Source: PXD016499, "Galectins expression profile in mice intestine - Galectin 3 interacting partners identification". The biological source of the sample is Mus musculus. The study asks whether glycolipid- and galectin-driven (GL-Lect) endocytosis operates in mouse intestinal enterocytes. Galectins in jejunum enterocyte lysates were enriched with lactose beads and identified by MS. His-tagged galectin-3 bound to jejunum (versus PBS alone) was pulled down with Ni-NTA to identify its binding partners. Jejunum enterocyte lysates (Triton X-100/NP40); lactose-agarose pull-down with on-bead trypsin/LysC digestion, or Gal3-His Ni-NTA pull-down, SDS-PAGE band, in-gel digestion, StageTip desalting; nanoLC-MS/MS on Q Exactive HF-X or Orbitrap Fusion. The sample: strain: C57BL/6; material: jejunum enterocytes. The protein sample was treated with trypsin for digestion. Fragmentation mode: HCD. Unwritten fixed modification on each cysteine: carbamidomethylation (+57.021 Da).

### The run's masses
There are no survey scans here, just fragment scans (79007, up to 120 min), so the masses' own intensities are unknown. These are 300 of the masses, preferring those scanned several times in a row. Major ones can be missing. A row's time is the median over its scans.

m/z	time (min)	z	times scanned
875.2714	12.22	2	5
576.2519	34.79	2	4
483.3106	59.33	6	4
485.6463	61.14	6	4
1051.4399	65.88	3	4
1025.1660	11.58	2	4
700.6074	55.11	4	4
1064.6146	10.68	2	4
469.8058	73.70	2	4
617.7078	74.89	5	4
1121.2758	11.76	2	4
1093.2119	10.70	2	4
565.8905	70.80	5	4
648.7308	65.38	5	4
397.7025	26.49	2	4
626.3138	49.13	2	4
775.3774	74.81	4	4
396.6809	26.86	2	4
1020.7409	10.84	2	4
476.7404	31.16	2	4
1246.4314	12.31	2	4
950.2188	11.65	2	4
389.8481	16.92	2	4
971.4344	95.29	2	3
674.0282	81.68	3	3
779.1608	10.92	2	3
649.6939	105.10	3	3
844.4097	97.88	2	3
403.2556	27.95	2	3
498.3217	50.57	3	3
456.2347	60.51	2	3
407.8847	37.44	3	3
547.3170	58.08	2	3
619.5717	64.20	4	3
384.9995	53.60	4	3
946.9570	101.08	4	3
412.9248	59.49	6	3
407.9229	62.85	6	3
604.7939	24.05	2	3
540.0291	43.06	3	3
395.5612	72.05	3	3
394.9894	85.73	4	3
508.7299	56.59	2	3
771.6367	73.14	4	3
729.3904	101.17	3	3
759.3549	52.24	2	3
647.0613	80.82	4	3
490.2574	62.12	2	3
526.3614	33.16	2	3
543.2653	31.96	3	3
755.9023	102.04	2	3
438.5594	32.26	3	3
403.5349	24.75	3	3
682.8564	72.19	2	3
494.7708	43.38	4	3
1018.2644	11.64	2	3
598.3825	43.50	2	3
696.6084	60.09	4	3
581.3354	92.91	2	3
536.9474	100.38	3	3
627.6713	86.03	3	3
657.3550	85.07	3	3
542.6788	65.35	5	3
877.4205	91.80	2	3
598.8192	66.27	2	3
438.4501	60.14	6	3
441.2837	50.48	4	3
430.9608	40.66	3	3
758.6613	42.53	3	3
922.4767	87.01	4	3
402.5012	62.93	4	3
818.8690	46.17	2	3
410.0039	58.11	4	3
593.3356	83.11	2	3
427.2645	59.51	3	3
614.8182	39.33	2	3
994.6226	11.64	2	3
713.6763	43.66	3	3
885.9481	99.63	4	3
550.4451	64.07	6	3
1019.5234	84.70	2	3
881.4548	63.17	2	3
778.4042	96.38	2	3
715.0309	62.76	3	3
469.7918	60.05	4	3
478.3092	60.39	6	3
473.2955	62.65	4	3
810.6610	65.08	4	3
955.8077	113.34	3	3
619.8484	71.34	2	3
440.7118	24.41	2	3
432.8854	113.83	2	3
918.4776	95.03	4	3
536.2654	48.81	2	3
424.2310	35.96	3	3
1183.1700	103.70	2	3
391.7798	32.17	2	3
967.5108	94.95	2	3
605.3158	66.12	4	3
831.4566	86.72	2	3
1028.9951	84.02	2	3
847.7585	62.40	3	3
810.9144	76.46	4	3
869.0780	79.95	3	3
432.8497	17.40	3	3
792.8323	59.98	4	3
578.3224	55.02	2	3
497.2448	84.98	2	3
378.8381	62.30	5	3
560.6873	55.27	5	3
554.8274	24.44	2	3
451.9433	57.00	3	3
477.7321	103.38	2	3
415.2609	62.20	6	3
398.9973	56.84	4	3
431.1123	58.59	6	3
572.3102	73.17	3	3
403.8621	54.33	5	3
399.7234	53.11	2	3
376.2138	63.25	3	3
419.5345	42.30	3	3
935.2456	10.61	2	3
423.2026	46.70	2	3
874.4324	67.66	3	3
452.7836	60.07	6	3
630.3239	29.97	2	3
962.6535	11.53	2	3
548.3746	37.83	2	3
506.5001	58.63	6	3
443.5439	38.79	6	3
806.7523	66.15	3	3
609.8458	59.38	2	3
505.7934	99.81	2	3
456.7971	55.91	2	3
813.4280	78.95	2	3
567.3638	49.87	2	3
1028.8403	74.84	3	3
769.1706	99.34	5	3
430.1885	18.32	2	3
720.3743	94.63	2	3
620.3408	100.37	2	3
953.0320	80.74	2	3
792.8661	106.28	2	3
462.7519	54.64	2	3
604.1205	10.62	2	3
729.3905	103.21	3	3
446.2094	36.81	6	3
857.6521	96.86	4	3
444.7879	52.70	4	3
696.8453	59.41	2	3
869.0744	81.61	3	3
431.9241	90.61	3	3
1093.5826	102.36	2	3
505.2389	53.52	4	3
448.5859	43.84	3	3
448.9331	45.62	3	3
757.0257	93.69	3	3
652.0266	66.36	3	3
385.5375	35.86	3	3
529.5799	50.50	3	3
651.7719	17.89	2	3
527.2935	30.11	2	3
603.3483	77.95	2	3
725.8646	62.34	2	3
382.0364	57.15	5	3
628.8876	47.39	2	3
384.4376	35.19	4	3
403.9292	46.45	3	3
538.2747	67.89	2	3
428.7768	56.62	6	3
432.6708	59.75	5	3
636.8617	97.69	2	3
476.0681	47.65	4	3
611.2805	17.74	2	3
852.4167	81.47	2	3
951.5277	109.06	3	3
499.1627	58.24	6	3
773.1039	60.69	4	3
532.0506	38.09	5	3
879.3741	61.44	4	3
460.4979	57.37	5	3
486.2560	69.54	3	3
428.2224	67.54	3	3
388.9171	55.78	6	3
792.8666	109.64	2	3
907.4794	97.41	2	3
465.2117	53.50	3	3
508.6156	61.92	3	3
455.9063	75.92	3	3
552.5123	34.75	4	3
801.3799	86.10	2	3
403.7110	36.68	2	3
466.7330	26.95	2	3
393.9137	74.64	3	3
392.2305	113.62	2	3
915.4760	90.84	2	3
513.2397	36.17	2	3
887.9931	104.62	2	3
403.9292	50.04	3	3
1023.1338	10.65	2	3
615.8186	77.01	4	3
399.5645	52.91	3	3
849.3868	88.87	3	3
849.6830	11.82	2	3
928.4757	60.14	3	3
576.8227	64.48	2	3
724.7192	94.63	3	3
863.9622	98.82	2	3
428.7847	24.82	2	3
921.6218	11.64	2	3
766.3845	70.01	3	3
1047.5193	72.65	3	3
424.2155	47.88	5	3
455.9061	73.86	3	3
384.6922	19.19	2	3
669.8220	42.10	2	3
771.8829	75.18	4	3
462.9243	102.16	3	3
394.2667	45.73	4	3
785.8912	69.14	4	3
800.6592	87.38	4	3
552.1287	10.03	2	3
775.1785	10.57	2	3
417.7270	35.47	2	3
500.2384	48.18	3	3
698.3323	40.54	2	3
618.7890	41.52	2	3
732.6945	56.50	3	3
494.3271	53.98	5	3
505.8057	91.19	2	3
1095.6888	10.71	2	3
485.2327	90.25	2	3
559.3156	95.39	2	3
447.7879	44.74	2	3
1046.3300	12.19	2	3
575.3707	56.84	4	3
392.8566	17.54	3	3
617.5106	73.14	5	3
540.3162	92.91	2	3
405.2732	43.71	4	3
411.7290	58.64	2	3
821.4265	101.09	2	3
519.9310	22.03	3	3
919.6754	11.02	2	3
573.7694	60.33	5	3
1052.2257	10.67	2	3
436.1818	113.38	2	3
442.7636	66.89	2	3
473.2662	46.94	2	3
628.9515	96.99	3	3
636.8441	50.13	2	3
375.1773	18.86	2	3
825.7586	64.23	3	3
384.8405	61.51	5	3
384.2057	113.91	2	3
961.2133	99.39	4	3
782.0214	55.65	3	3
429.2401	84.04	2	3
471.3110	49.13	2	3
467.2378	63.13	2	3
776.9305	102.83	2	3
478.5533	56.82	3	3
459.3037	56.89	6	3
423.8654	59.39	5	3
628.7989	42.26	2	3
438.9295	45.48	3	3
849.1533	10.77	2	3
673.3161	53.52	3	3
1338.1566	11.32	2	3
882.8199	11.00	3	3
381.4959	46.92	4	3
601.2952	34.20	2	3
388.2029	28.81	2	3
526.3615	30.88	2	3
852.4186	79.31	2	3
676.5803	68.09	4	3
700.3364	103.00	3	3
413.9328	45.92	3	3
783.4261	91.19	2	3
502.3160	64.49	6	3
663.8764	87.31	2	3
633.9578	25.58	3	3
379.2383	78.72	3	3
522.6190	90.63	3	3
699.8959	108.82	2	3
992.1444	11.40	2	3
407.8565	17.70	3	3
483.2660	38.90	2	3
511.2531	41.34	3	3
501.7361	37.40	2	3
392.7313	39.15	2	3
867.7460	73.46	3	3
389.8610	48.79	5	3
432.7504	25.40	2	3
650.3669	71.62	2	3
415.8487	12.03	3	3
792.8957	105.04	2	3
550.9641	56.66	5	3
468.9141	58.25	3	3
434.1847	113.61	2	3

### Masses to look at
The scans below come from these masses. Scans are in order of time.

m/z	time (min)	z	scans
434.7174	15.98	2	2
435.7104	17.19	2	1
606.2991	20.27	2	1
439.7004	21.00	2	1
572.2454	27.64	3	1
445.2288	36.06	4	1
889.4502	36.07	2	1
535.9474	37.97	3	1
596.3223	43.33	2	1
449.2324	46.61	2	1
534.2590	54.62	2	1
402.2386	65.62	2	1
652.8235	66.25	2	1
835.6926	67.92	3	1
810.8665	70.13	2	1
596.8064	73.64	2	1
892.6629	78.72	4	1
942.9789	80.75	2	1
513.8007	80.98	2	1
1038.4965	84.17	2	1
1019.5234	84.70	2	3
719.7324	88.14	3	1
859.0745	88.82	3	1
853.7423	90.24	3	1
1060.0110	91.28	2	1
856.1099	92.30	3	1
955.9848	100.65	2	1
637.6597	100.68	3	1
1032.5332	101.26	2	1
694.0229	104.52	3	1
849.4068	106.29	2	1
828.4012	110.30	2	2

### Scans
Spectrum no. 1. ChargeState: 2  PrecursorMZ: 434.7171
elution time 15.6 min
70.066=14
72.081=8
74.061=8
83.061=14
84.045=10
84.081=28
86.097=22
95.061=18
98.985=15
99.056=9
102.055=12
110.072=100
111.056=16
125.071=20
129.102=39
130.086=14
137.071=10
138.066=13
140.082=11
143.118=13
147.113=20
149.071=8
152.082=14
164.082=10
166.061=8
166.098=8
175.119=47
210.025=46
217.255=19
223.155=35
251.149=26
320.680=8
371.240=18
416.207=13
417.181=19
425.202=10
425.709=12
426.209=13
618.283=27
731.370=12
Sequence: HLEEANR
Match confidence: fairly confident
Fragment matches:
| m/z | ion |
|---|---|
| 175.119 | y1 |
| 618.283 | y5 |
| 731.370 | y6 |
| 251.149 | b2 |
| 223.155 | a2 |
| 425.709 | p-H2O(2+) |
| 426.209 | p-NH3(2+) |
| 84.045 | E-H2O immonium |
| 86.097 | L/I immonium |
| 102.055 | E immonium |
| 110.072 | H immonium |

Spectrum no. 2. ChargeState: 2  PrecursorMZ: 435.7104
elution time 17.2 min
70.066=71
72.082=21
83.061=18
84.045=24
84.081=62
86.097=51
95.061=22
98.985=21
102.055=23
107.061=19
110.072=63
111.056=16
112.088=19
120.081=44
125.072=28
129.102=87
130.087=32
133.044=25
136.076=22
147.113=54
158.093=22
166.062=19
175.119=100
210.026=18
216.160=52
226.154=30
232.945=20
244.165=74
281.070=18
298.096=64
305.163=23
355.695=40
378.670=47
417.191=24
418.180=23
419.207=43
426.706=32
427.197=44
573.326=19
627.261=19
Sequence: CHELSPK
Match confidence: confident
Fragment matches:
| m/z | ion |
|---|---|
| 147.113 | y1 |
| 244.165 | y2 |
| 573.326 | y5 |
| 355.695 | y6(2+) |
| 298.096 | b2 |
| 627.261 | b5 |
| 129.102 | y1-H2O |
| 130.087 | y1-NH3 |
| 226.154 | y2-H2O |
| 133.044 | a1 |
| 426.706 | p-H2O(2+) |
| 427.197 | p-NH3(2+) |
| 70.066 | P immonium |
| 84.045 | E-H2O immonium |
| 84.081 | K-NH3 immonium |
| 86.097 | L/I immonium |
| 102.055 | E immonium |
| 110.072 | H immonium |

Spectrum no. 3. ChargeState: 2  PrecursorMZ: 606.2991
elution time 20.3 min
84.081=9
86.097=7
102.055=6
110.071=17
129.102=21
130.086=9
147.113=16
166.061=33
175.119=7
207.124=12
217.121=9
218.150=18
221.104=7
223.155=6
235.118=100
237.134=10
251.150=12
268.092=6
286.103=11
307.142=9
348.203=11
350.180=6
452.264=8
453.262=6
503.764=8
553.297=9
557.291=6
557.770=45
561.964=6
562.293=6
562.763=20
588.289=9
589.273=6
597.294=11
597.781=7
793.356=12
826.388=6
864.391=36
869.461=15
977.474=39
Sequence: PHLATSEEEAK
Match confidence: confident
Fragment matches:
| m/z | ion |
|---|---|
| 147.113 | y1 |
| 218.150 | y2 |
| 793.356 | y7 |
| 864.391 | y8 |
| 977.474 | y9 |
| 557.770 | y10(2+) |
| 235.118 | b2 |
| 348.203 | b3 |
| 129.102 | y1-H2O |
| 130.086 | y1-NH3 |
| 207.124 | a2 |
| 597.294 | p-H2O(2+) |
| 597.781 | p-NH3(2+) |
| 223.155 | internal-HL-CO |
| 251.150 | internal-HL |
| 84.081 | K-NH3 immonium |
| 86.097 | L/I immonium |
| 102.055 | E immonium |
| 110.071 | H immonium |

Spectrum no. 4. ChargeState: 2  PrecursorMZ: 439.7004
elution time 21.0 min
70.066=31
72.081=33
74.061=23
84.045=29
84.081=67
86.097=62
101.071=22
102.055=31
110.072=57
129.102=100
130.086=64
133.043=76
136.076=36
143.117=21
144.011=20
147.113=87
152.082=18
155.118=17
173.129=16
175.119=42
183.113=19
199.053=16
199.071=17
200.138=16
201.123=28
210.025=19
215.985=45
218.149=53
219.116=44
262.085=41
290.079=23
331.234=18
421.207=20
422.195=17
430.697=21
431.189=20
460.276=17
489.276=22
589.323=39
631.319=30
Sequence: CEEELAK
Match confidence: confident
Fragment matches:
| m/z | ion |
|---|---|
| 147.113 | y1 |
| 218.149 | y2 |
| 331.234 | y3 |
| 460.276 | y4 |
| 589.323 | y5 |
| 290.079 | b2 |
| 129.102 | y1-H2O |
| 130.086 | y1-NH3 |
| 200.138 | y2-H2O |
| 201.123 | y2-NH3 |
| 133.043 | a1 |
| 262.085 | a2 |
| 430.697 | p-H2O(2+) |
| 431.189 | p-NH3(2+) |
| 84.045 | E-H2O immonium |
| 84.081 | K-NH3 immonium |
| 86.097 | L/I immonium |
| 102.055 | E immonium |

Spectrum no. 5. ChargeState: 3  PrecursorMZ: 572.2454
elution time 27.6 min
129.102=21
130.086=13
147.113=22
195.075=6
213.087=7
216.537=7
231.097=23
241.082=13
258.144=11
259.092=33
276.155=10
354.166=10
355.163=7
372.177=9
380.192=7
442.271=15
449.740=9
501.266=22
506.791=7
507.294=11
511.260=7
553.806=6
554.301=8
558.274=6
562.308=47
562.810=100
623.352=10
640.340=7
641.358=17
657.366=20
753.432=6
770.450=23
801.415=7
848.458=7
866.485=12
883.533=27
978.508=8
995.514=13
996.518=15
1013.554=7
Sequence: HELPTDDDSYEEHK
Match confidence: tentative
Fragment matches:
| m/z | ion |
|---|---|
| 147.113 | y1 |
| 380.192 | b3 |
| 129.102 | y1-H2O |
| 130.086 | y1-NH3 |
Likely interfering peptide: EELLRPQEK (2+, m/z 571.31): b2 259.092, y2 276.155, b3 372.177, y4 501.266, b5 641.358, y5 657.366, y6 770.450, y7 883.533, b8 995.514

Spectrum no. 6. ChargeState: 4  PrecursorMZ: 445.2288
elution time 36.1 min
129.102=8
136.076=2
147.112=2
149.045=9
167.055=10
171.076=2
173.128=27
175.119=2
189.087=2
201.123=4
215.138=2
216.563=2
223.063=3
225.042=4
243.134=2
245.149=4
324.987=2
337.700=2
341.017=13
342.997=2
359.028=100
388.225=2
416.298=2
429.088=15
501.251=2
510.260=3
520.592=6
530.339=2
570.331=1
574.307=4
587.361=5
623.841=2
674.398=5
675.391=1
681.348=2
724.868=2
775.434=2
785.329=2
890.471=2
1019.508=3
Sequence: SLESDVKEDTSGNLRK
Match confidence: confident
Fragment matches:
| m/z | ion |
|---|---|
| 147.112 | y1 |
| 416.298 | y3 |
| 530.339 | y4 |
| 587.361 | y5 |
| 674.398 | y6 |
| 337.700 | y6(2+) |
| 775.434 | y7 |
| 388.225 | y7(2+) |
| 890.471 | y8 |
| 1019.508 | y9 |
| 510.260 | y9(2+) |
| 574.307 | y10(2+) |
| 623.841 | y11(2+) |
| 681.348 | y12(2+) |
| 724.868 | y13(2+) |
| 201.123 | b2 |
| 129.102 | y1-H2O |
| 570.331 | y5-NH3 |
| 501.251 | y9-H2O(2+) |
| 173.128 | a2 |

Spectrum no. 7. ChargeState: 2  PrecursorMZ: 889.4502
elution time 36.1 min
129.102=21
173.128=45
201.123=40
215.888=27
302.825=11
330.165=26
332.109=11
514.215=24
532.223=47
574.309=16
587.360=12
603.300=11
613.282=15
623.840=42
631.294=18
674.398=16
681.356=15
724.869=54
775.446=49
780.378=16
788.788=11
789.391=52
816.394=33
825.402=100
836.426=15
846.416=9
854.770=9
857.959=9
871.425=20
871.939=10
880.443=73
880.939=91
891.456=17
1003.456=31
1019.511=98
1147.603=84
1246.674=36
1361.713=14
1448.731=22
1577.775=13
Same neutral mass as scan 6, at another charge and at about the same time. Recurring here: scan 6's y5, y6, y7, y9, y10(2+), y11(2+), y12(2+) and y13(2+).
Sequence: SLESDVKEDTSGNLRK
Match confidence: confident
Fragment matches:
| m/z | ion |
|---|---|
| 587.360 | y5 |
| 674.398 | y6 |
| 775.446 | y7 |
| 1019.511 | y9 |
| 1147.603 | y10 |
| 574.309 | y10(2+) |
| 1246.674 | y11 |
| 623.840 | y11(2+) |
| 1361.713 | y12 |
| 681.356 | y12(2+) |
| 1448.731 | y13 |
| 724.869 | y13(2+) |
| 1577.775 | y14 |
| 789.391 | y14(2+) |
| 201.123 | b2 |
| 330.165 | b3 |
| 532.223 | b5 |
| 631.294 | b6 |
| 1003.456 | b9 |
| 816.394 | b15(2+) |
| 129.102 | y1-H2O |
| 780.378 | y14-H2O(2+) |
| 514.215 | b5-H2O |
| 613.282 | b6-H2O |
| 173.128 | a2 |
| 603.300 | a6 |
| 880.443 | p-H2O(2+) |
| 880.939 | p-NH3(2+) |
| 332.109 | internal-ESD |

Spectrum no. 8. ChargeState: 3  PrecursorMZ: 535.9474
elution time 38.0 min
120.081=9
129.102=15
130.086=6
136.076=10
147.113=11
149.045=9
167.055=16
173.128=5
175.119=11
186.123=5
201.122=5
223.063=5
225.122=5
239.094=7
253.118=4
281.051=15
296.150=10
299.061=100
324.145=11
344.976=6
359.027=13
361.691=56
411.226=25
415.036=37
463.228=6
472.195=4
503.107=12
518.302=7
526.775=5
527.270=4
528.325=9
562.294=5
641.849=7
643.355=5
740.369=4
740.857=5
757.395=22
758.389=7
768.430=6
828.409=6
Sequence: HWPVMVVNDAGRPK
Match confidence: tentative
Fragment matches:
| m/z | ion |
|---|---|
| 147.113 | y1 |
| 528.325 | y5 |
| 643.355 | y6 |
| 757.395 | y7 |
| 641.849 | y12(2+) |
| 324.145 | b2 |
| 129.102 | y1-H2O |
| 130.086 | y1-NH3 |
| 740.369 | y7-NH3 |
| 296.150 | a2 |

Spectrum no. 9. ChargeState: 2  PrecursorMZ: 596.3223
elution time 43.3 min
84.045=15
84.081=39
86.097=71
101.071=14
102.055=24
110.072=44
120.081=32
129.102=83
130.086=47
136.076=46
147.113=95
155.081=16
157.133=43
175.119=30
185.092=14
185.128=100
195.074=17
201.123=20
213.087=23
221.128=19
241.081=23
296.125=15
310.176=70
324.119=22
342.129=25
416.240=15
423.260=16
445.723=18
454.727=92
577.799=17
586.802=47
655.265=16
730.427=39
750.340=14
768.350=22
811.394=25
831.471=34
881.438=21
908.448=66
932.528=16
Sequence: ALVPGSGAAGTYK
Match confidence: fairly confident
Fragment matches:
| m/z | ion |
|---|---|
| 147.113 | y1 |
| 310.176 | y2 |
| 811.394 | y9 |
| 908.448 | y10 |
| 454.727 | y10(2+) |
| 185.128 | b2 |
| 129.102 | y1-H2O |
| 130.086 | y1-NH3 |
| 445.723 | y10-H2O(2+) |
| 157.133 | a2 |
| 155.081 | internal-PG |
| 84.081 | K-NH3 immonium |
| 86.097 | L/I immonium |
| 136.076 | Y immonium |

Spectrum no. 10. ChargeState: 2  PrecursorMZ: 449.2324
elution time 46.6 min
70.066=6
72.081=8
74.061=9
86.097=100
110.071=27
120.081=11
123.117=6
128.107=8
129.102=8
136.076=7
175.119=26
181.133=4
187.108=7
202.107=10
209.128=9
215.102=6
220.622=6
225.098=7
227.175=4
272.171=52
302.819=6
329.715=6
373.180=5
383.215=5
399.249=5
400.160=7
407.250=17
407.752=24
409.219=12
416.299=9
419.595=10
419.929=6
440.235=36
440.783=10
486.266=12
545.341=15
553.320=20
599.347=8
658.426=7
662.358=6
Sequence: no reliable match

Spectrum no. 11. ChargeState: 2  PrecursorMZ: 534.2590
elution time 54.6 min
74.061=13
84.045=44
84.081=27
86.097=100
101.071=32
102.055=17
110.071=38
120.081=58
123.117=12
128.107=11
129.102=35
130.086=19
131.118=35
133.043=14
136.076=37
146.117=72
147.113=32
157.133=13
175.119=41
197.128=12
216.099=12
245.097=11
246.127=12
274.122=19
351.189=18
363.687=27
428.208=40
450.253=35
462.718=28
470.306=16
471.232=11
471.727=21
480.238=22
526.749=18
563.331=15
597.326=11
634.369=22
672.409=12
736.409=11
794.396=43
Sequence: LCCALFQR
Match confidence: confident
Fragment matches:
| m/z | ion |
|---|---|
| 175.119 | y1 |
| 563.331 | y4 |
| 634.369 | y5 |
| 794.396 | y6 |
| 274.122 | b2 |
| 246.127 | a2 |
| 84.045 | Q-NH3 immonium |
| 86.097 | L/I immonium |
| 101.071 | Q immonium |
| 120.081 | F immonium |
| 133.043 | C(cam) immonium |

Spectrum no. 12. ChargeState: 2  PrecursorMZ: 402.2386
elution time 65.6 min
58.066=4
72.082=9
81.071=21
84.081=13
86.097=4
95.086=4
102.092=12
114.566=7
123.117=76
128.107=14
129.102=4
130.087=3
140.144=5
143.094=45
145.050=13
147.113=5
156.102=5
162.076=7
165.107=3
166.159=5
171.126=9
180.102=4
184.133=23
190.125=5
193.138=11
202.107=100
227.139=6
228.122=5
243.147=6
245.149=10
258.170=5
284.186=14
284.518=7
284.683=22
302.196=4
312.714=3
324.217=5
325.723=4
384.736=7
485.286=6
Sequence: no peptide assigned

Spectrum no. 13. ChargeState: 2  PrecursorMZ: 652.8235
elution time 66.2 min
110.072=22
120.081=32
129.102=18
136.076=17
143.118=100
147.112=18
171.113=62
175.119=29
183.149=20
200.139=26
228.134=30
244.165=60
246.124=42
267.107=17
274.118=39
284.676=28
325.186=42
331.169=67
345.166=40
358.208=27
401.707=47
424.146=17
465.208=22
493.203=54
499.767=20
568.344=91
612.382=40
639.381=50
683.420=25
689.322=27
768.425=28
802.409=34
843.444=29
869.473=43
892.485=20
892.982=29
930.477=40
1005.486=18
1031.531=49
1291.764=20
Sequence: SWTSCAPLNIR
Match confidence: confident
Fragment matches:
| m/z | ion |
|---|---|
| 175.119 | y1 |
| 612.382 | y5 |
| 683.420 | y6 |
| 843.444 | y7 |
| 930.477 | y8 |
| 1031.531 | y9 |
| 274.118 | b2 |
| 246.124 | a2 |
| 325.186 | internal-PLN |

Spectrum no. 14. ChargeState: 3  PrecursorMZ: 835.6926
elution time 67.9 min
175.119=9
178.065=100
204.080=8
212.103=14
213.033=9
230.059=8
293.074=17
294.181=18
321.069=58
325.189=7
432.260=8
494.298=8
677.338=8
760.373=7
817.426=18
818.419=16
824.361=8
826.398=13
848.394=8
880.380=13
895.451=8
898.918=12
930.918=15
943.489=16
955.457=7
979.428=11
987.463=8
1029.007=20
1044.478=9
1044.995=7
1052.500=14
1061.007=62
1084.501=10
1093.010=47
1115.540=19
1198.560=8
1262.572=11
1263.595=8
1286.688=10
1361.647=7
Sequence: CCPNLTGGHM[+15.9949]VM[+15.9949]GDSFNTSLFK
Match confidence: confident
Fragment matches:
| m/z | ion |
|---|---|
| 294.181 | y2 |
| 494.298 | y4 |
| 943.489 | y8 |
| 1115.540 | y10 |
| 1262.572 | y11 |
| 1361.647 | y12 |
| 930.918 | y17(2+) |
| 987.463 | y18(2+) |
| 1044.478 | y19(2+) |
| 1093.010 | y20(2+) |
| 321.069 | b2 |
| 898.918 | y17-CH4SO(2+) |
| 955.457 | y18-CH4SO(2+) |
| 1061.007 | y20-CH4SO(2+) |
| 1084.501 | y20-NH3(2+) |
| 293.074 | a2 |
| 325.189 | internal-PNL |

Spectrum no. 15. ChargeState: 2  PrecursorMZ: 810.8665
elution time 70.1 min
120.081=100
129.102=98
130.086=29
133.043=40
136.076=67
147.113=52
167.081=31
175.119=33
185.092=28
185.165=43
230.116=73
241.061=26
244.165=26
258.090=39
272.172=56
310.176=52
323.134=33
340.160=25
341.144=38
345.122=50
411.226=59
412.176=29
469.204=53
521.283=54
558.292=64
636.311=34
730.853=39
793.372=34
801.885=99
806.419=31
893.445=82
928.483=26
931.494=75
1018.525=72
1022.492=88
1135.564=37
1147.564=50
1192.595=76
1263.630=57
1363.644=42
Sequence: CPSEESPYLFTYK
Match confidence: confident
Fragment matches:
| m/z | ion |
|---|---|
| 147.113 | y1 |
| 310.176 | y2 |
| 411.226 | y3 |
| 558.292 | y4 |
| 931.494 | y7 |
| 1018.525 | y8 |
| 1147.564 | y9 |
| 1363.644 | y11 |
| 730.853 | y12(2+) |
| 258.090 | b2 |
| 345.122 | b3 |
| 129.102 | y1-H2O |
| 130.086 | y1-NH3 |
| 133.043 | a1 |
| 167.081 | internal-PS-H2O |
| 185.092 | internal-PS |
| 120.081 | F immonium |
| 136.076 | Y immonium |

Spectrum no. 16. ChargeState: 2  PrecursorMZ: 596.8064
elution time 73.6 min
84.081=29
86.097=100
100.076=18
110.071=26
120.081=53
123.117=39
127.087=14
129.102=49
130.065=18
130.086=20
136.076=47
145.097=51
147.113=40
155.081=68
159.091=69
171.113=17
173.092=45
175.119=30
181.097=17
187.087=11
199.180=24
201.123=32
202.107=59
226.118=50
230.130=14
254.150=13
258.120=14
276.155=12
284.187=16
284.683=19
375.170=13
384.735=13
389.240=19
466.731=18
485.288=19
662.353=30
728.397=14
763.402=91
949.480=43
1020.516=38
Sequence: ATAWTCLLEK
Match confidence: confident
Fragment matches:
| m/z | ion |
|---|---|
| 147.113 | y1 |
| 276.155 | y2 |
| 389.240 | y3 |
| 662.353 | y5 |
| 763.402 | y6 |
| 949.480 | y7 |
| 1020.516 | y8 |
| 173.092 | b2 |
| 129.102 | y1-H2O |
| 130.086 | y1-NH3 |
| 466.731 | y7-NH3(2+) |
| 155.081 | b2-H2O |
| 226.118 | b3-H2O |
| 145.097 | a2 |
| 375.170 | internal-TCL |
| 84.081 | K-NH3 immonium |
| 86.097 | L/I immonium |
| 159.091 | W immonium |

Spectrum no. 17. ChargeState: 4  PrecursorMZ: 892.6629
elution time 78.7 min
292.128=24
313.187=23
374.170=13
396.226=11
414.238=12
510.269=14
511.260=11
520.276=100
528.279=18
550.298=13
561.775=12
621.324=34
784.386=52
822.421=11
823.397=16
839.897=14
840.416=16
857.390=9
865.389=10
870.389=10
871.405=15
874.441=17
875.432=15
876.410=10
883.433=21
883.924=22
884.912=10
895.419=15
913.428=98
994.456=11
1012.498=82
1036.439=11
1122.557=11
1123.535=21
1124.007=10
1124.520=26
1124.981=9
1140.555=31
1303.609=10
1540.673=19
Sequence: AQITNPSGASTECFVKDNADGTYQVEYTPFEK
Match confidence: fairly confident
Fragment matches:
| m/z | ion |
|---|---|
| 520.276 | y4 |
| 621.324 | y5 |
| 784.386 | y6 |
| 913.428 | y7 |
| 1012.498 | y8 |
| 1140.555 | y9 |
| 1303.609 | y10 |
| 313.187 | b3 |
| 414.238 | b4 |
| 528.279 | b5 |
| 840.416 | b9 |
| 895.419 | y7-H2O |
| 561.775 | y9-H2O(2+) |
| 994.456 | y17-NH3(2+) |
| 396.226 | b4-H2O |
| 510.269 | b5-H2O |
| 823.397 | b9-NH3 |
| 1124.007 | b22-H2O(2+) |
| 292.128 | internal-YQ |
| 374.170 | internal-PFE |

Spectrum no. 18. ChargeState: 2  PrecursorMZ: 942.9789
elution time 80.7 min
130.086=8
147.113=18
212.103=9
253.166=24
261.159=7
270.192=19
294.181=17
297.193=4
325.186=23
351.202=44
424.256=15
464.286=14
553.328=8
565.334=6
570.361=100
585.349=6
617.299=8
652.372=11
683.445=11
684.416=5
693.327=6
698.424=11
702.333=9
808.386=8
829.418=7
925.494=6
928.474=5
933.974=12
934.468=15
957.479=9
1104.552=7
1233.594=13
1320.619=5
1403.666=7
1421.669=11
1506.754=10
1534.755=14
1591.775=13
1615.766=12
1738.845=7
Sequence: IRPGEFEQFESTIGFK
Match confidence: confident
Fragment matches:
| m/z | ion |
|---|---|
| 147.113 | y1 |
| 294.181 | y2 |
| 351.202 | y3 |
| 464.286 | y4 |
| 565.334 | y5 |
| 652.372 | y6 |
| 928.474 | y8 |
| 1615.766 | y14 |
| 808.386 | y14(2+) |
| 270.192 | b2 |
| 829.418 | b7 |
| 957.479 | b8 |
| 1104.552 | b9 |
| 1233.594 | b10 |
| 617.299 | b10(2+) |
| 1320.619 | b11 |
| 1421.669 | b12 |
| 1534.755 | b13 |
| 1591.775 | b14 |
| 1738.845 | b15 |
| 130.086 | y1-NH3 |
| 253.166 | b2-NH3 |
| 1403.666 | b12-H2O |
| 702.333 | b12-H2O(2+) |
| 1506.754 | a13 |
| 933.974 | p-H2O(2+) |
| 934.468 | p-NH3(2+) |

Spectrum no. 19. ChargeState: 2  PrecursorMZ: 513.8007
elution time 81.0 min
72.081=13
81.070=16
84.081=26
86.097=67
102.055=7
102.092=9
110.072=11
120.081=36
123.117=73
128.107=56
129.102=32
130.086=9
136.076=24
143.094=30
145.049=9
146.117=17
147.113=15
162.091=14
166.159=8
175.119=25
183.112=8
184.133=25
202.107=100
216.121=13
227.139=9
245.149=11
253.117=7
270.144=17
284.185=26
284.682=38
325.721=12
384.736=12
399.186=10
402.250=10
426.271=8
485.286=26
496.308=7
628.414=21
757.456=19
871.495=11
Sequence: [+42.0106]-LNEILQVR
Match confidence: fairly confident
Fragment matches:
| m/z | ion |
|---|---|
| 175.119 | y1 |
| 402.250 | y3 |
| 628.414 | y5 |
| 757.456 | y6 |
| 871.495 | y7 |
| 270.144 | b2 |
| 399.186 | b3 |
| 253.117 | b2-NH3 |
| 128.107 | a1 |
| 72.081 | V immonium |
| 86.097 | L/I immonium |
| 102.055 | E immonium |

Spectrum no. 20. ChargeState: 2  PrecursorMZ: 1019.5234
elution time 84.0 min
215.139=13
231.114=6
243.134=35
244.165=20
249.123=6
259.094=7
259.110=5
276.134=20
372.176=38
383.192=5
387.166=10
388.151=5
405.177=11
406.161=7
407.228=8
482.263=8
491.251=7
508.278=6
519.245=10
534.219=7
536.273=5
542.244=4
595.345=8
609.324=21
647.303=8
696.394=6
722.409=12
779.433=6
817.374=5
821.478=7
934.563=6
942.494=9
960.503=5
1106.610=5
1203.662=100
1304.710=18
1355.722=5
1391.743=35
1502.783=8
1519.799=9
Sequence: IEEFQSTPGDIVITTYPK
Match confidence: confident
Fragment matches:
| m/z | ion |
|---|---|
| 244.165 | y2 |
| 407.228 | y3 |
| 508.278 | y4 |
| 609.324 | y5 |
| 722.409 | y6 |
| 821.478 | y7 |
| 934.563 | y8 |
| 1106.610 | y10 |
| 1203.662 | y11 |
| 1304.710 | y12 |
| 1391.743 | y13 |
| 1519.799 | y14 |
| 243.134 | b2 |
| 372.176 | b3 |
| 519.245 | b4 |
| 647.303 | b5 |
| 491.251 | y4-NH3 |
| 1502.783 | y14-NH3 |
| 817.374 | b7-H2O |
| 215.139 | a2 |
| 259.094 | internal-EE |
| 276.134 | internal-FQ |
| 383.192 | internal-PGDI |
| 387.166 | internal-EFQ-H2O |
| 388.151 | internal-EEF-H2O |
| 405.177 | internal-EFQ |
| 406.161 | internal-EEF |
| 482.263 | internal-PGDIV |
| 534.219 | internal-EEFQ |
| 595.345 | internal-PGDIVI |

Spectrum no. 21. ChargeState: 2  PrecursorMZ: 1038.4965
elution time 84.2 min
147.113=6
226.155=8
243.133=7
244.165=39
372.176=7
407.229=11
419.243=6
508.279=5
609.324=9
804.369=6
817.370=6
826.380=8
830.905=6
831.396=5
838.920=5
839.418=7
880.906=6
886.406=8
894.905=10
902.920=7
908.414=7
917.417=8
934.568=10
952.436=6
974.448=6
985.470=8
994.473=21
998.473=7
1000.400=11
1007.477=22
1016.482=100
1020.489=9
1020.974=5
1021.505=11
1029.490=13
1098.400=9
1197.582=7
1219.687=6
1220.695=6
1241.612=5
Against scan 20, the neutral mass is about 37.95 Da heavier. Recurring here: that scan's b2, b3, y2, y3, y4, y5 and y8. Shifted by that mass: scan 20's y11 to 1241.612.
Sequence: IEEFQSTPGDIVITTYPK and a calcium ion in place of two protons (+37.947 Da), position not fixed by the fragments
Match confidence: fairly confident
Fragment matches:
| m/z | ion |
|---|---|
| 147.113 | y1 |
| 244.165 | y2 |
| 407.229 | y3 |
| 508.279 | y4 |
| 609.324 | y5 |
| 934.568 | y8 |
| 1241.612 | y11 |
| 243.133 | b2 |
| 372.176 | b3 |
| 226.155 | y2-H2O |
| 817.370 | b7-H2O |
| 1029.490 | p-H2O(2+) |

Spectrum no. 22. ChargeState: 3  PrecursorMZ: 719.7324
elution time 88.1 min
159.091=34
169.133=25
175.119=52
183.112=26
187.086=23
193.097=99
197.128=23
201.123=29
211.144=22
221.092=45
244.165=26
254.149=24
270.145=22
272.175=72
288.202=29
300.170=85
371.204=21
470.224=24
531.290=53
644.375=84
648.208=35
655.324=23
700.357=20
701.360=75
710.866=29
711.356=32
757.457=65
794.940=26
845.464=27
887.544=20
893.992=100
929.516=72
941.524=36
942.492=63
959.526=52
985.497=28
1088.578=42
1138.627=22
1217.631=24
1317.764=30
Sequence: IWAPTAEASTELTGLKEVIK
Match confidence: fairly confident
Fragment matches:
| m/z | ion |
|---|---|
| 887.544 | y8 |
| 1317.764 | y12 |
| 794.940 | y15(2+) |
| 845.464 | y16(2+) |
| 893.992 | y17(2+) |
| 929.516 | y18(2+) |
| 300.170 | b2 |
| 371.204 | b3 |
| 272.175 | a2 |
| 270.145 | internal-APT |
| 470.224 | internal-PTAEA |
| 159.091 | W immonium |

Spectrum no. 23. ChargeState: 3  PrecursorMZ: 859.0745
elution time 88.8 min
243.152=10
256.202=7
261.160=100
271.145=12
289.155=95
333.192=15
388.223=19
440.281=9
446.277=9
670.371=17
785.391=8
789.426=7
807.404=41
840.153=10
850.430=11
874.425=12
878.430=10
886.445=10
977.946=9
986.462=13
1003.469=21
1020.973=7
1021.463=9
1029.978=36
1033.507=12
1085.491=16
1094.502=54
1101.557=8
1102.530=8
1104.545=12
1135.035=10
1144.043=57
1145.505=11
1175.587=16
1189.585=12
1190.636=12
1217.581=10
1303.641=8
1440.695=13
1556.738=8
Sequence: [+42.0106]-VFVESSETVDHQAAFTDSHLWK
Match confidence: leaning
Fragment matches:
| m/z | ion |
|---|---|
| 333.192 | y2 |
| 446.277 | y3 |
| 670.371 | y5 |
| 785.391 | y6 |
| 886.445 | y7 |
| 1033.507 | y8 |
| 1104.545 | y9 |
| 1175.587 | y10 |
| 1303.641 | y11 |
| 1440.695 | y12 |
| 878.430 | y15(2+) |
| 986.462 | y17(2+) |
| 1029.978 | y18(2+) |
| 1094.502 | y19(2+) |
| 1144.043 | y20(2+) |
| 1217.581 | y21(2+) |
| 289.155 | b2 |
| 388.223 | b3 |
| 977.946 | y17-NH3(2+) |
| 1020.973 | y18-H2O(2+) |
| 1021.463 | y18-NH3(2+) |
| 1085.491 | y19-H2O(2+) |
| 1135.035 | y20-H2O(2+) |
| 271.145 | b2-H2O |
| 261.160 | a2 |

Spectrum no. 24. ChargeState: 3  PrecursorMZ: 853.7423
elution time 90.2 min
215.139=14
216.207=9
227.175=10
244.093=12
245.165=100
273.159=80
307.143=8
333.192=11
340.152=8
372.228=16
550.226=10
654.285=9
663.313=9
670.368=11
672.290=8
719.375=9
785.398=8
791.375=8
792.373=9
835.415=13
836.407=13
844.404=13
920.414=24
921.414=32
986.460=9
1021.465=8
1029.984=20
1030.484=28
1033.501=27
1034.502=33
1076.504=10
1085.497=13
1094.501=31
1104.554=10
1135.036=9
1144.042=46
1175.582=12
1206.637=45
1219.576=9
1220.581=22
Sequence: [+26.0157]-VFVESSETVDHQAAFTDSHLWK
Match confidence: doubtful
Fragment matches:
| m/z | ion |
|---|---|
| 333.192 | y2 |
| 670.368 | y5 |
| 785.398 | y6 |
| 1033.501 | y8 |
| 1104.554 | y9 |
| 1175.582 | y10 |
| 986.460 | y17(2+) |
| 1029.984 | y18(2+) |
| 1094.501 | y19(2+) |
| 1144.042 | y20(2+) |
| 273.159 | b2 |
| 372.228 | b3 |
| 1021.465 | y18-NH3(2+) |
| 1085.497 | y19-H2O(2+) |
| 1135.036 | y20-H2O(2+) |
| 245.165 | a2 |
| 1030.484 | y18(2+) M+1 |
| 1034.502 | y8 M+1 |

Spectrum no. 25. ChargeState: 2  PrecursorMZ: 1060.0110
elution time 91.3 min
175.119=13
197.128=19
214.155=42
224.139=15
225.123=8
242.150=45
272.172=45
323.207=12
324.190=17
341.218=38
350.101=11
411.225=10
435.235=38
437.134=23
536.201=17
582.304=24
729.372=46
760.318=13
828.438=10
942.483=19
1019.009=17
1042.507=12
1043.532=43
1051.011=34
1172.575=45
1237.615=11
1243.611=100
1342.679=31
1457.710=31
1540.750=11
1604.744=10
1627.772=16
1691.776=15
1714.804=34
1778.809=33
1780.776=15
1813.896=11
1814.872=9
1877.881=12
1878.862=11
Sequence: QLVSSM[+15.9949]DVAETNVFFYPR
Match confidence: confident
Fragment matches:
| m/z | ion |
|---|---|
| 175.119 | y1 |
| 272.172 | y2 |
| 435.235 | y3 |
| 582.304 | y4 |
| 729.372 | y5 |
| 828.438 | y6 |
| 942.483 | y7 |
| 1043.532 | y8 |
| 1172.575 | y9 |
| 1243.611 | y10 |
| 1342.679 | y11 |
| 1457.710 | y12 |
| 1604.744 | y13 |
| 1691.776 | y14 |
| 1778.809 | y15 |
| 1877.881 | y16 |
| 242.150 | b2 |
| 341.218 | b3 |
| 1540.750 | y13-CH4SO |
| 1627.772 | y14-CH4SO |
| 1714.804 | y15-CH4SO |
| 224.139 | b2-H2O |
| 225.123 | b2-NH3 |
| 323.207 | b3-H2O |
| 324.190 | b3-NH3 |
| 411.225 | b4-NH3 |
| 760.318 | b7-NH3 |
| 214.155 | a2 |
| 1051.011 | p-H2O(2+) |
| 350.101 | internal-SM[+15.9949]D |
| 437.134 | internal-SSM[+15.9949]D |

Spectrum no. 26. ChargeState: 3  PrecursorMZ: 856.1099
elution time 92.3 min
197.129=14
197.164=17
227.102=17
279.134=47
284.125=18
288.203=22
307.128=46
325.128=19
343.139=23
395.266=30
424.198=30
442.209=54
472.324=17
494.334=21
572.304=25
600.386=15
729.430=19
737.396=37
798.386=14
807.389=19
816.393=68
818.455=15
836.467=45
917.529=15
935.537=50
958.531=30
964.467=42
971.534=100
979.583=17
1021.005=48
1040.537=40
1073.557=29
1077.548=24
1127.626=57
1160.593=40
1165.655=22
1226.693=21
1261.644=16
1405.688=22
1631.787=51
Sequence: [+42.0106]-YHVPVVVVPEGSTSDTQEQAILR
Match confidence: fairly confident
Fragment matches:
| m/z | ion |
|---|---|
| 288.203 | y2 |
| 472.324 | y4 |
| 600.386 | y5 |
| 729.430 | y6 |
| 958.531 | y8 |
| 1073.557 | y9 |
| 1160.593 | y10 |
| 1261.644 | y11 |
| 1405.688 | y13 |
| 1631.787 | y15 |
| 816.393 | y15(2+) |
| 343.139 | b2 |
| 442.209 | b3 |
| 737.396 | b6 |
| 836.467 | b7 |
| 935.537 | b8 |
| 807.389 | y15-H2O(2+) |
| 325.128 | b2-H2O |
| 424.198 | b3-H2O |
| 818.455 | b7-H2O |
| 917.529 | b8-H2O |
| 197.129 | internal-VP |
| 227.102 | internal-PE |
| 284.125 | internal-PEG |
| 395.266 | internal-VPVV |
| 494.334 | internal-PVVVV |

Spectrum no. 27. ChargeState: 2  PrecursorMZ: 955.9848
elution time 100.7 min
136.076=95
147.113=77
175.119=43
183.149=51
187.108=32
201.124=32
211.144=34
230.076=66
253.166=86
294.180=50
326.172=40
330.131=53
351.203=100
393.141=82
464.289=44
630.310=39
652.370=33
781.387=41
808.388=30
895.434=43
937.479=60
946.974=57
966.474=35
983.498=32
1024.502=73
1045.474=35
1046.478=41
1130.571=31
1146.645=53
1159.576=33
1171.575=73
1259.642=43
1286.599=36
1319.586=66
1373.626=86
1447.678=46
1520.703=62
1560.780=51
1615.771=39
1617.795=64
Against scan 18, this peptide measures about 26.01 Da heavier. The peaks in common include that scan's y1, y2, y3, y4, y6, y14 and y14(2+). Shifted by that mass, divided by the ion's charge: scan 18's b8 to 983.498, b9 to 1130.571, b10(2+) to 630.310, b12 to 1447.678, b13 to 1560.780.
Sequence: [+26.0157]-IRPGEFEQFESTIGFK
Match confidence: leaning
Fragment matches:
| m/z | ion |
|---|---|
| 147.113 | y1 |
| 294.180 | y2 |
| 351.203 | y3 |
| 464.289 | y4 |
| 652.370 | y6 |
| 1615.771 | y14 |
| 808.388 | y14(2+) |
| 983.498 | b8 |
| 1130.571 | b9 |
| 630.310 | b10(2+) |
| 1447.678 | b12 |
| 1560.780 | b13 |
| 1617.795 | b14 |
| 966.474 | b8-NH3 |
| 946.974 | p-H2O(2+) |

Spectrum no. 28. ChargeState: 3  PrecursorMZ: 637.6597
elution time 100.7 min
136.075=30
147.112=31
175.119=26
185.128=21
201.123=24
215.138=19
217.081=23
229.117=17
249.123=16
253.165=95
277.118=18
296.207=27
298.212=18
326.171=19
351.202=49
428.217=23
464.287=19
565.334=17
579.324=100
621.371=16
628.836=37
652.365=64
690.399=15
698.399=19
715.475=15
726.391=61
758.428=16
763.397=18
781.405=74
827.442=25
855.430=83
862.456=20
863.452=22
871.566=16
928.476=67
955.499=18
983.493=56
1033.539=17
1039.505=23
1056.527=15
Compared with scan 18, the neutral mass is about 26.01 Da heavier. The peaks in common include that scan's y1, y3, y4, y5, y6 and y8. Moved by the same mass: scan 18's b2 to 296.207, b7 to 855.430, b8 to 983.493.
Sequence: [+26.0157]-IRPGEFEQFESTIGFK
Match confidence: leaning
Fragment matches:
| m/z | ion |
|---|---|
| 147.112 | y1 |
| 351.202 | y3 |
| 464.287 | y4 |
| 565.334 | y5 |
| 652.365 | y6 |
| 781.405 | y7 |
| 928.476 | y8 |
| 1056.527 | y9 |
| 296.207 | b2 |
| 579.324 | b5 |
| 726.391 | b6 |
| 855.430 | b7 |
| 428.217 | b7(2+) |
| 983.493 | b8 |
| 763.397 | y7-H2O |
| 1039.505 | y9-NH3 |
| 698.399 | a6 |
| 827.442 | a7 |
| 955.499 | a8 |
| 215.138 | internal-TI |
| 217.081 | internal-ES |
| 249.123 | internal-EF-CO |
| 277.118 | internal-EF |

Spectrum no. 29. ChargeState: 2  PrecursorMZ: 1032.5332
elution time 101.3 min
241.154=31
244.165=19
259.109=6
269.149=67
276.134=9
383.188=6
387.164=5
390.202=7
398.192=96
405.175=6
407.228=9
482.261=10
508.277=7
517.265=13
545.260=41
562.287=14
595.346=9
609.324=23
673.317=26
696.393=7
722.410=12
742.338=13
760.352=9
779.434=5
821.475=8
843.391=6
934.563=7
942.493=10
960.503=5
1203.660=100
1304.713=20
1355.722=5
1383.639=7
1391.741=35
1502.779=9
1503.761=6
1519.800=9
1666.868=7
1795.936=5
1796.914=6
Compared with scan 20, the neutral mass is about 26.02 Da heavier. Shared peaks include scan 20's y5, y6, y7, y8, y11, y12, y13 and y14. Moved by the same mass: that scan's b2 to 269.149, b3 to 398.192, b4 to 545.260, b5 to 673.317.
Sequence: [+26.0157]-IEEFQSTPGDIVITTYPK
Match confidence: fairly confident
Fragment matches:
| m/z | ion |
|---|---|
| 244.165 | y2 |
| 407.228 | y3 |
| 508.277 | y4 |
| 609.324 | y5 |
| 722.410 | y6 |
| 821.475 | y7 |
| 934.563 | y8 |
| 1203.660 | y11 |
| 1304.713 | y12 |
| 1391.741 | y13 |
| 1519.800 | y14 |
| 1666.868 | y15 |
| 269.149 | b2 |
| 398.192 | b3 |
| 545.260 | b4 |
| 673.317 | b5 |
| 760.352 | b6 |
| 390.202 | y3-NH3 |
| 1502.779 | y14-NH3 |
| 742.338 | b6-H2O |
| 843.391 | b7-H2O |
| 241.154 | a2 |
| 517.265 | a4 |
| 276.134 | internal-FQ |
| 387.164 | internal-EFQ-H2O |
| 405.175 | internal-EFQ |
| 482.261 | internal-PGDIV |
| 595.346 | internal-PGDIVI |

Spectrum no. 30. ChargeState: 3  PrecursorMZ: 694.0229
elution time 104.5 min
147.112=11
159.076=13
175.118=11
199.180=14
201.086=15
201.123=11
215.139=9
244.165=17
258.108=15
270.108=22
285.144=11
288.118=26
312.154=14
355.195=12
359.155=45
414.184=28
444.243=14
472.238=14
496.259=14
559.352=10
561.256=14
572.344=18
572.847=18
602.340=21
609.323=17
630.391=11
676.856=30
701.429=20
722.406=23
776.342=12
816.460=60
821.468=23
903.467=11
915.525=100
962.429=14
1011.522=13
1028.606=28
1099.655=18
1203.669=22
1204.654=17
Relative to scan 20, the neutral mass is about 42.01 Da heavier. The peaks in common include scan 20's y2, y5, y6, y7 and y11. Shifted by that mass: that scan's b2 to 285.144, b3 to 414.184, b4 to 561.256.
Sequence: [+42.0106]-IEEFQSTPGDIVITTYPK
Match confidence: fairly confident
Fragment matches:
| m/z | ion |
|---|---|
| 147.112 | y1 |
| 244.165 | y2 |
| 609.323 | y5 |
| 722.406 | y6 |
| 821.468 | y7 |
| 1203.669 | y11 |
| 602.340 | y11(2+) |
| 285.144 | b2 |
| 414.184 | b3 |
| 561.256 | b4 |
| 776.342 | b6 |
| 270.108 | internal-PGD |

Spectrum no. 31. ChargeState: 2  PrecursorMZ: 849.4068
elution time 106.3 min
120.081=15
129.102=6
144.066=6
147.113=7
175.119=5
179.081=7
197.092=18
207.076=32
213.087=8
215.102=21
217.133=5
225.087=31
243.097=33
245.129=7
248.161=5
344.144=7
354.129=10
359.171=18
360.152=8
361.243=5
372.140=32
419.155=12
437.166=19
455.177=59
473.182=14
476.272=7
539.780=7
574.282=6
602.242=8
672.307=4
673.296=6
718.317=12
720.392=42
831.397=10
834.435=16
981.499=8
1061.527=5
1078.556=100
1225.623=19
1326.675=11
Sequence: [+42.0106]-EAETFPFNPFDLTK
Match confidence: leaning
Fragment matches:
| m/z | ion |
|---|---|
| 147.113 | y1 |
| 248.161 | y2 |
| 361.243 | y3 |
| 476.272 | y4 |
| 720.392 | y6 |
| 834.435 | y7 |
| 981.499 | y8 |
| 1078.556 | y9 |
| 539.780 | y9(2+) |
| 1225.623 | y10 |
| 1326.675 | y11 |
| 243.097 | b2 |
| 372.140 | b3 |
| 129.102 | y1-H2O |
| 1061.527 | y9-NH3 |
| 225.087 | b2-H2O |
| 354.129 | b3-H2O |
| 455.177 | b4-H2O |
| 602.242 | b5-H2O |
| 144.066 | a1 |
| 215.102 | a2 |
| 344.144 | a3 |
| 217.133 | internal-FP-CO |
| 245.129 | internal-FP |
| 359.171 | internal-PFN |
| 360.152 | internal-PFD |
| 718.317 | internal-PFNPFD |
| 120.081 | F immonium |

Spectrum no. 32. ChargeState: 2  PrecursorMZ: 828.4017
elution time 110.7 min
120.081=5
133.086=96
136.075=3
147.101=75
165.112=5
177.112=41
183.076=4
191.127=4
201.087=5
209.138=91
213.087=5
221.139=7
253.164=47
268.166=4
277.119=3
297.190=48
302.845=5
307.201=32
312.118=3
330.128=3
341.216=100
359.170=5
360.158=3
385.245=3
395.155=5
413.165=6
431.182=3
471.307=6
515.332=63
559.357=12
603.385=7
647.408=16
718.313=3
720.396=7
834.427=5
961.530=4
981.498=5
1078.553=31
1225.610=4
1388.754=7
Sequence: EAETFPFNPFDLTK
Match confidence: fairly confident
Fragment matches:
| m/z | ion |
|---|---|
| 720.396 | y6 |
| 834.427 | y7 |
| 981.498 | y8 |
| 1078.553 | y9 |
| 1225.610 | y10 |
| 201.087 | b2 |
| 330.128 | b3 |
| 431.182 | b4 |
| 183.076 | b2-H2O |
| 312.118 | b3-H2O |
| 413.165 | b4-H2O |
| 120.081 | F immonium |

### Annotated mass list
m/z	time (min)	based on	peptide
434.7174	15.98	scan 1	HLEEANR
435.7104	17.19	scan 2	CHELSPK
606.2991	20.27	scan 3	PHLATSEEEAK
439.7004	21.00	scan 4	CEEELAK
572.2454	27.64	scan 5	HELPTDDDSYEEHK (uncertain)
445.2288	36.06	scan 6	SLESDVKEDTSGNLRK
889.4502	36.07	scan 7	SLESDVKEDTSGNLRK
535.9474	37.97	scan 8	HWPVMVVNDAGRPK (only a guess)
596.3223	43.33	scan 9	ALVPGSGAAGTYK
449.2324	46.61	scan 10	unlabelled
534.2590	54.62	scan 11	LCCALFQR
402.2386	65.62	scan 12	unlabelled
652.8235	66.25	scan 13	SWTSCAPLNIR
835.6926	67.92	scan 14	CCPNLTGGHM[+15.9949]VM[+15.9949]GDSFNTSLFK
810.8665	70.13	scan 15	CPSEESPYLFTYK
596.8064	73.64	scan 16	ATAWTCLLEK
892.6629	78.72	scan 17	AQITNPSGASTECFVKDNADGTYQVEYTPFEK
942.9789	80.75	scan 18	IRPGEFEQFESTIGFK
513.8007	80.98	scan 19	[+42.0106]-LNEILQVR
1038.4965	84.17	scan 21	IEEFQSTPGDIVITTYPK + a calcium ion in place of two protons (+37.947 Da) (site open)
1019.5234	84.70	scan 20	IEEFQSTPGDIVITTYPK
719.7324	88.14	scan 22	IWAPTAEASTELTGLKEVIK
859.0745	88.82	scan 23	[+42.0106]-VFVESSETVDHQAAFTDSHLWK (uncertain)
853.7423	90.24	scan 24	[+26.0157]-VFVESSETVDHQAAFTDSHLWK (only a guess)
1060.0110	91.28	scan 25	QLVSSM[+15.9949]DVAETNVFFYPR
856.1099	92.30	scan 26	[+42.0106]-YHVPVVVVPEGSTSDTQEQAILR
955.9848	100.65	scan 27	[+26.0157]-IRPGEFEQFESTIGFK (uncertain)
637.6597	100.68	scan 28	[+26.0157]-IRPGEFEQFESTIGFK (uncertain)
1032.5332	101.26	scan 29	[+26.0157]-IEEFQSTPGDIVITTYPK
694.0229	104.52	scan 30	[+42.0106]-IEEFQSTPGDIVITTYPK
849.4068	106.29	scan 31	[+42.0106]-EAETFPFNPFDLTK (uncertain)
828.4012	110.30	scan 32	EAETFPFNPFDLTK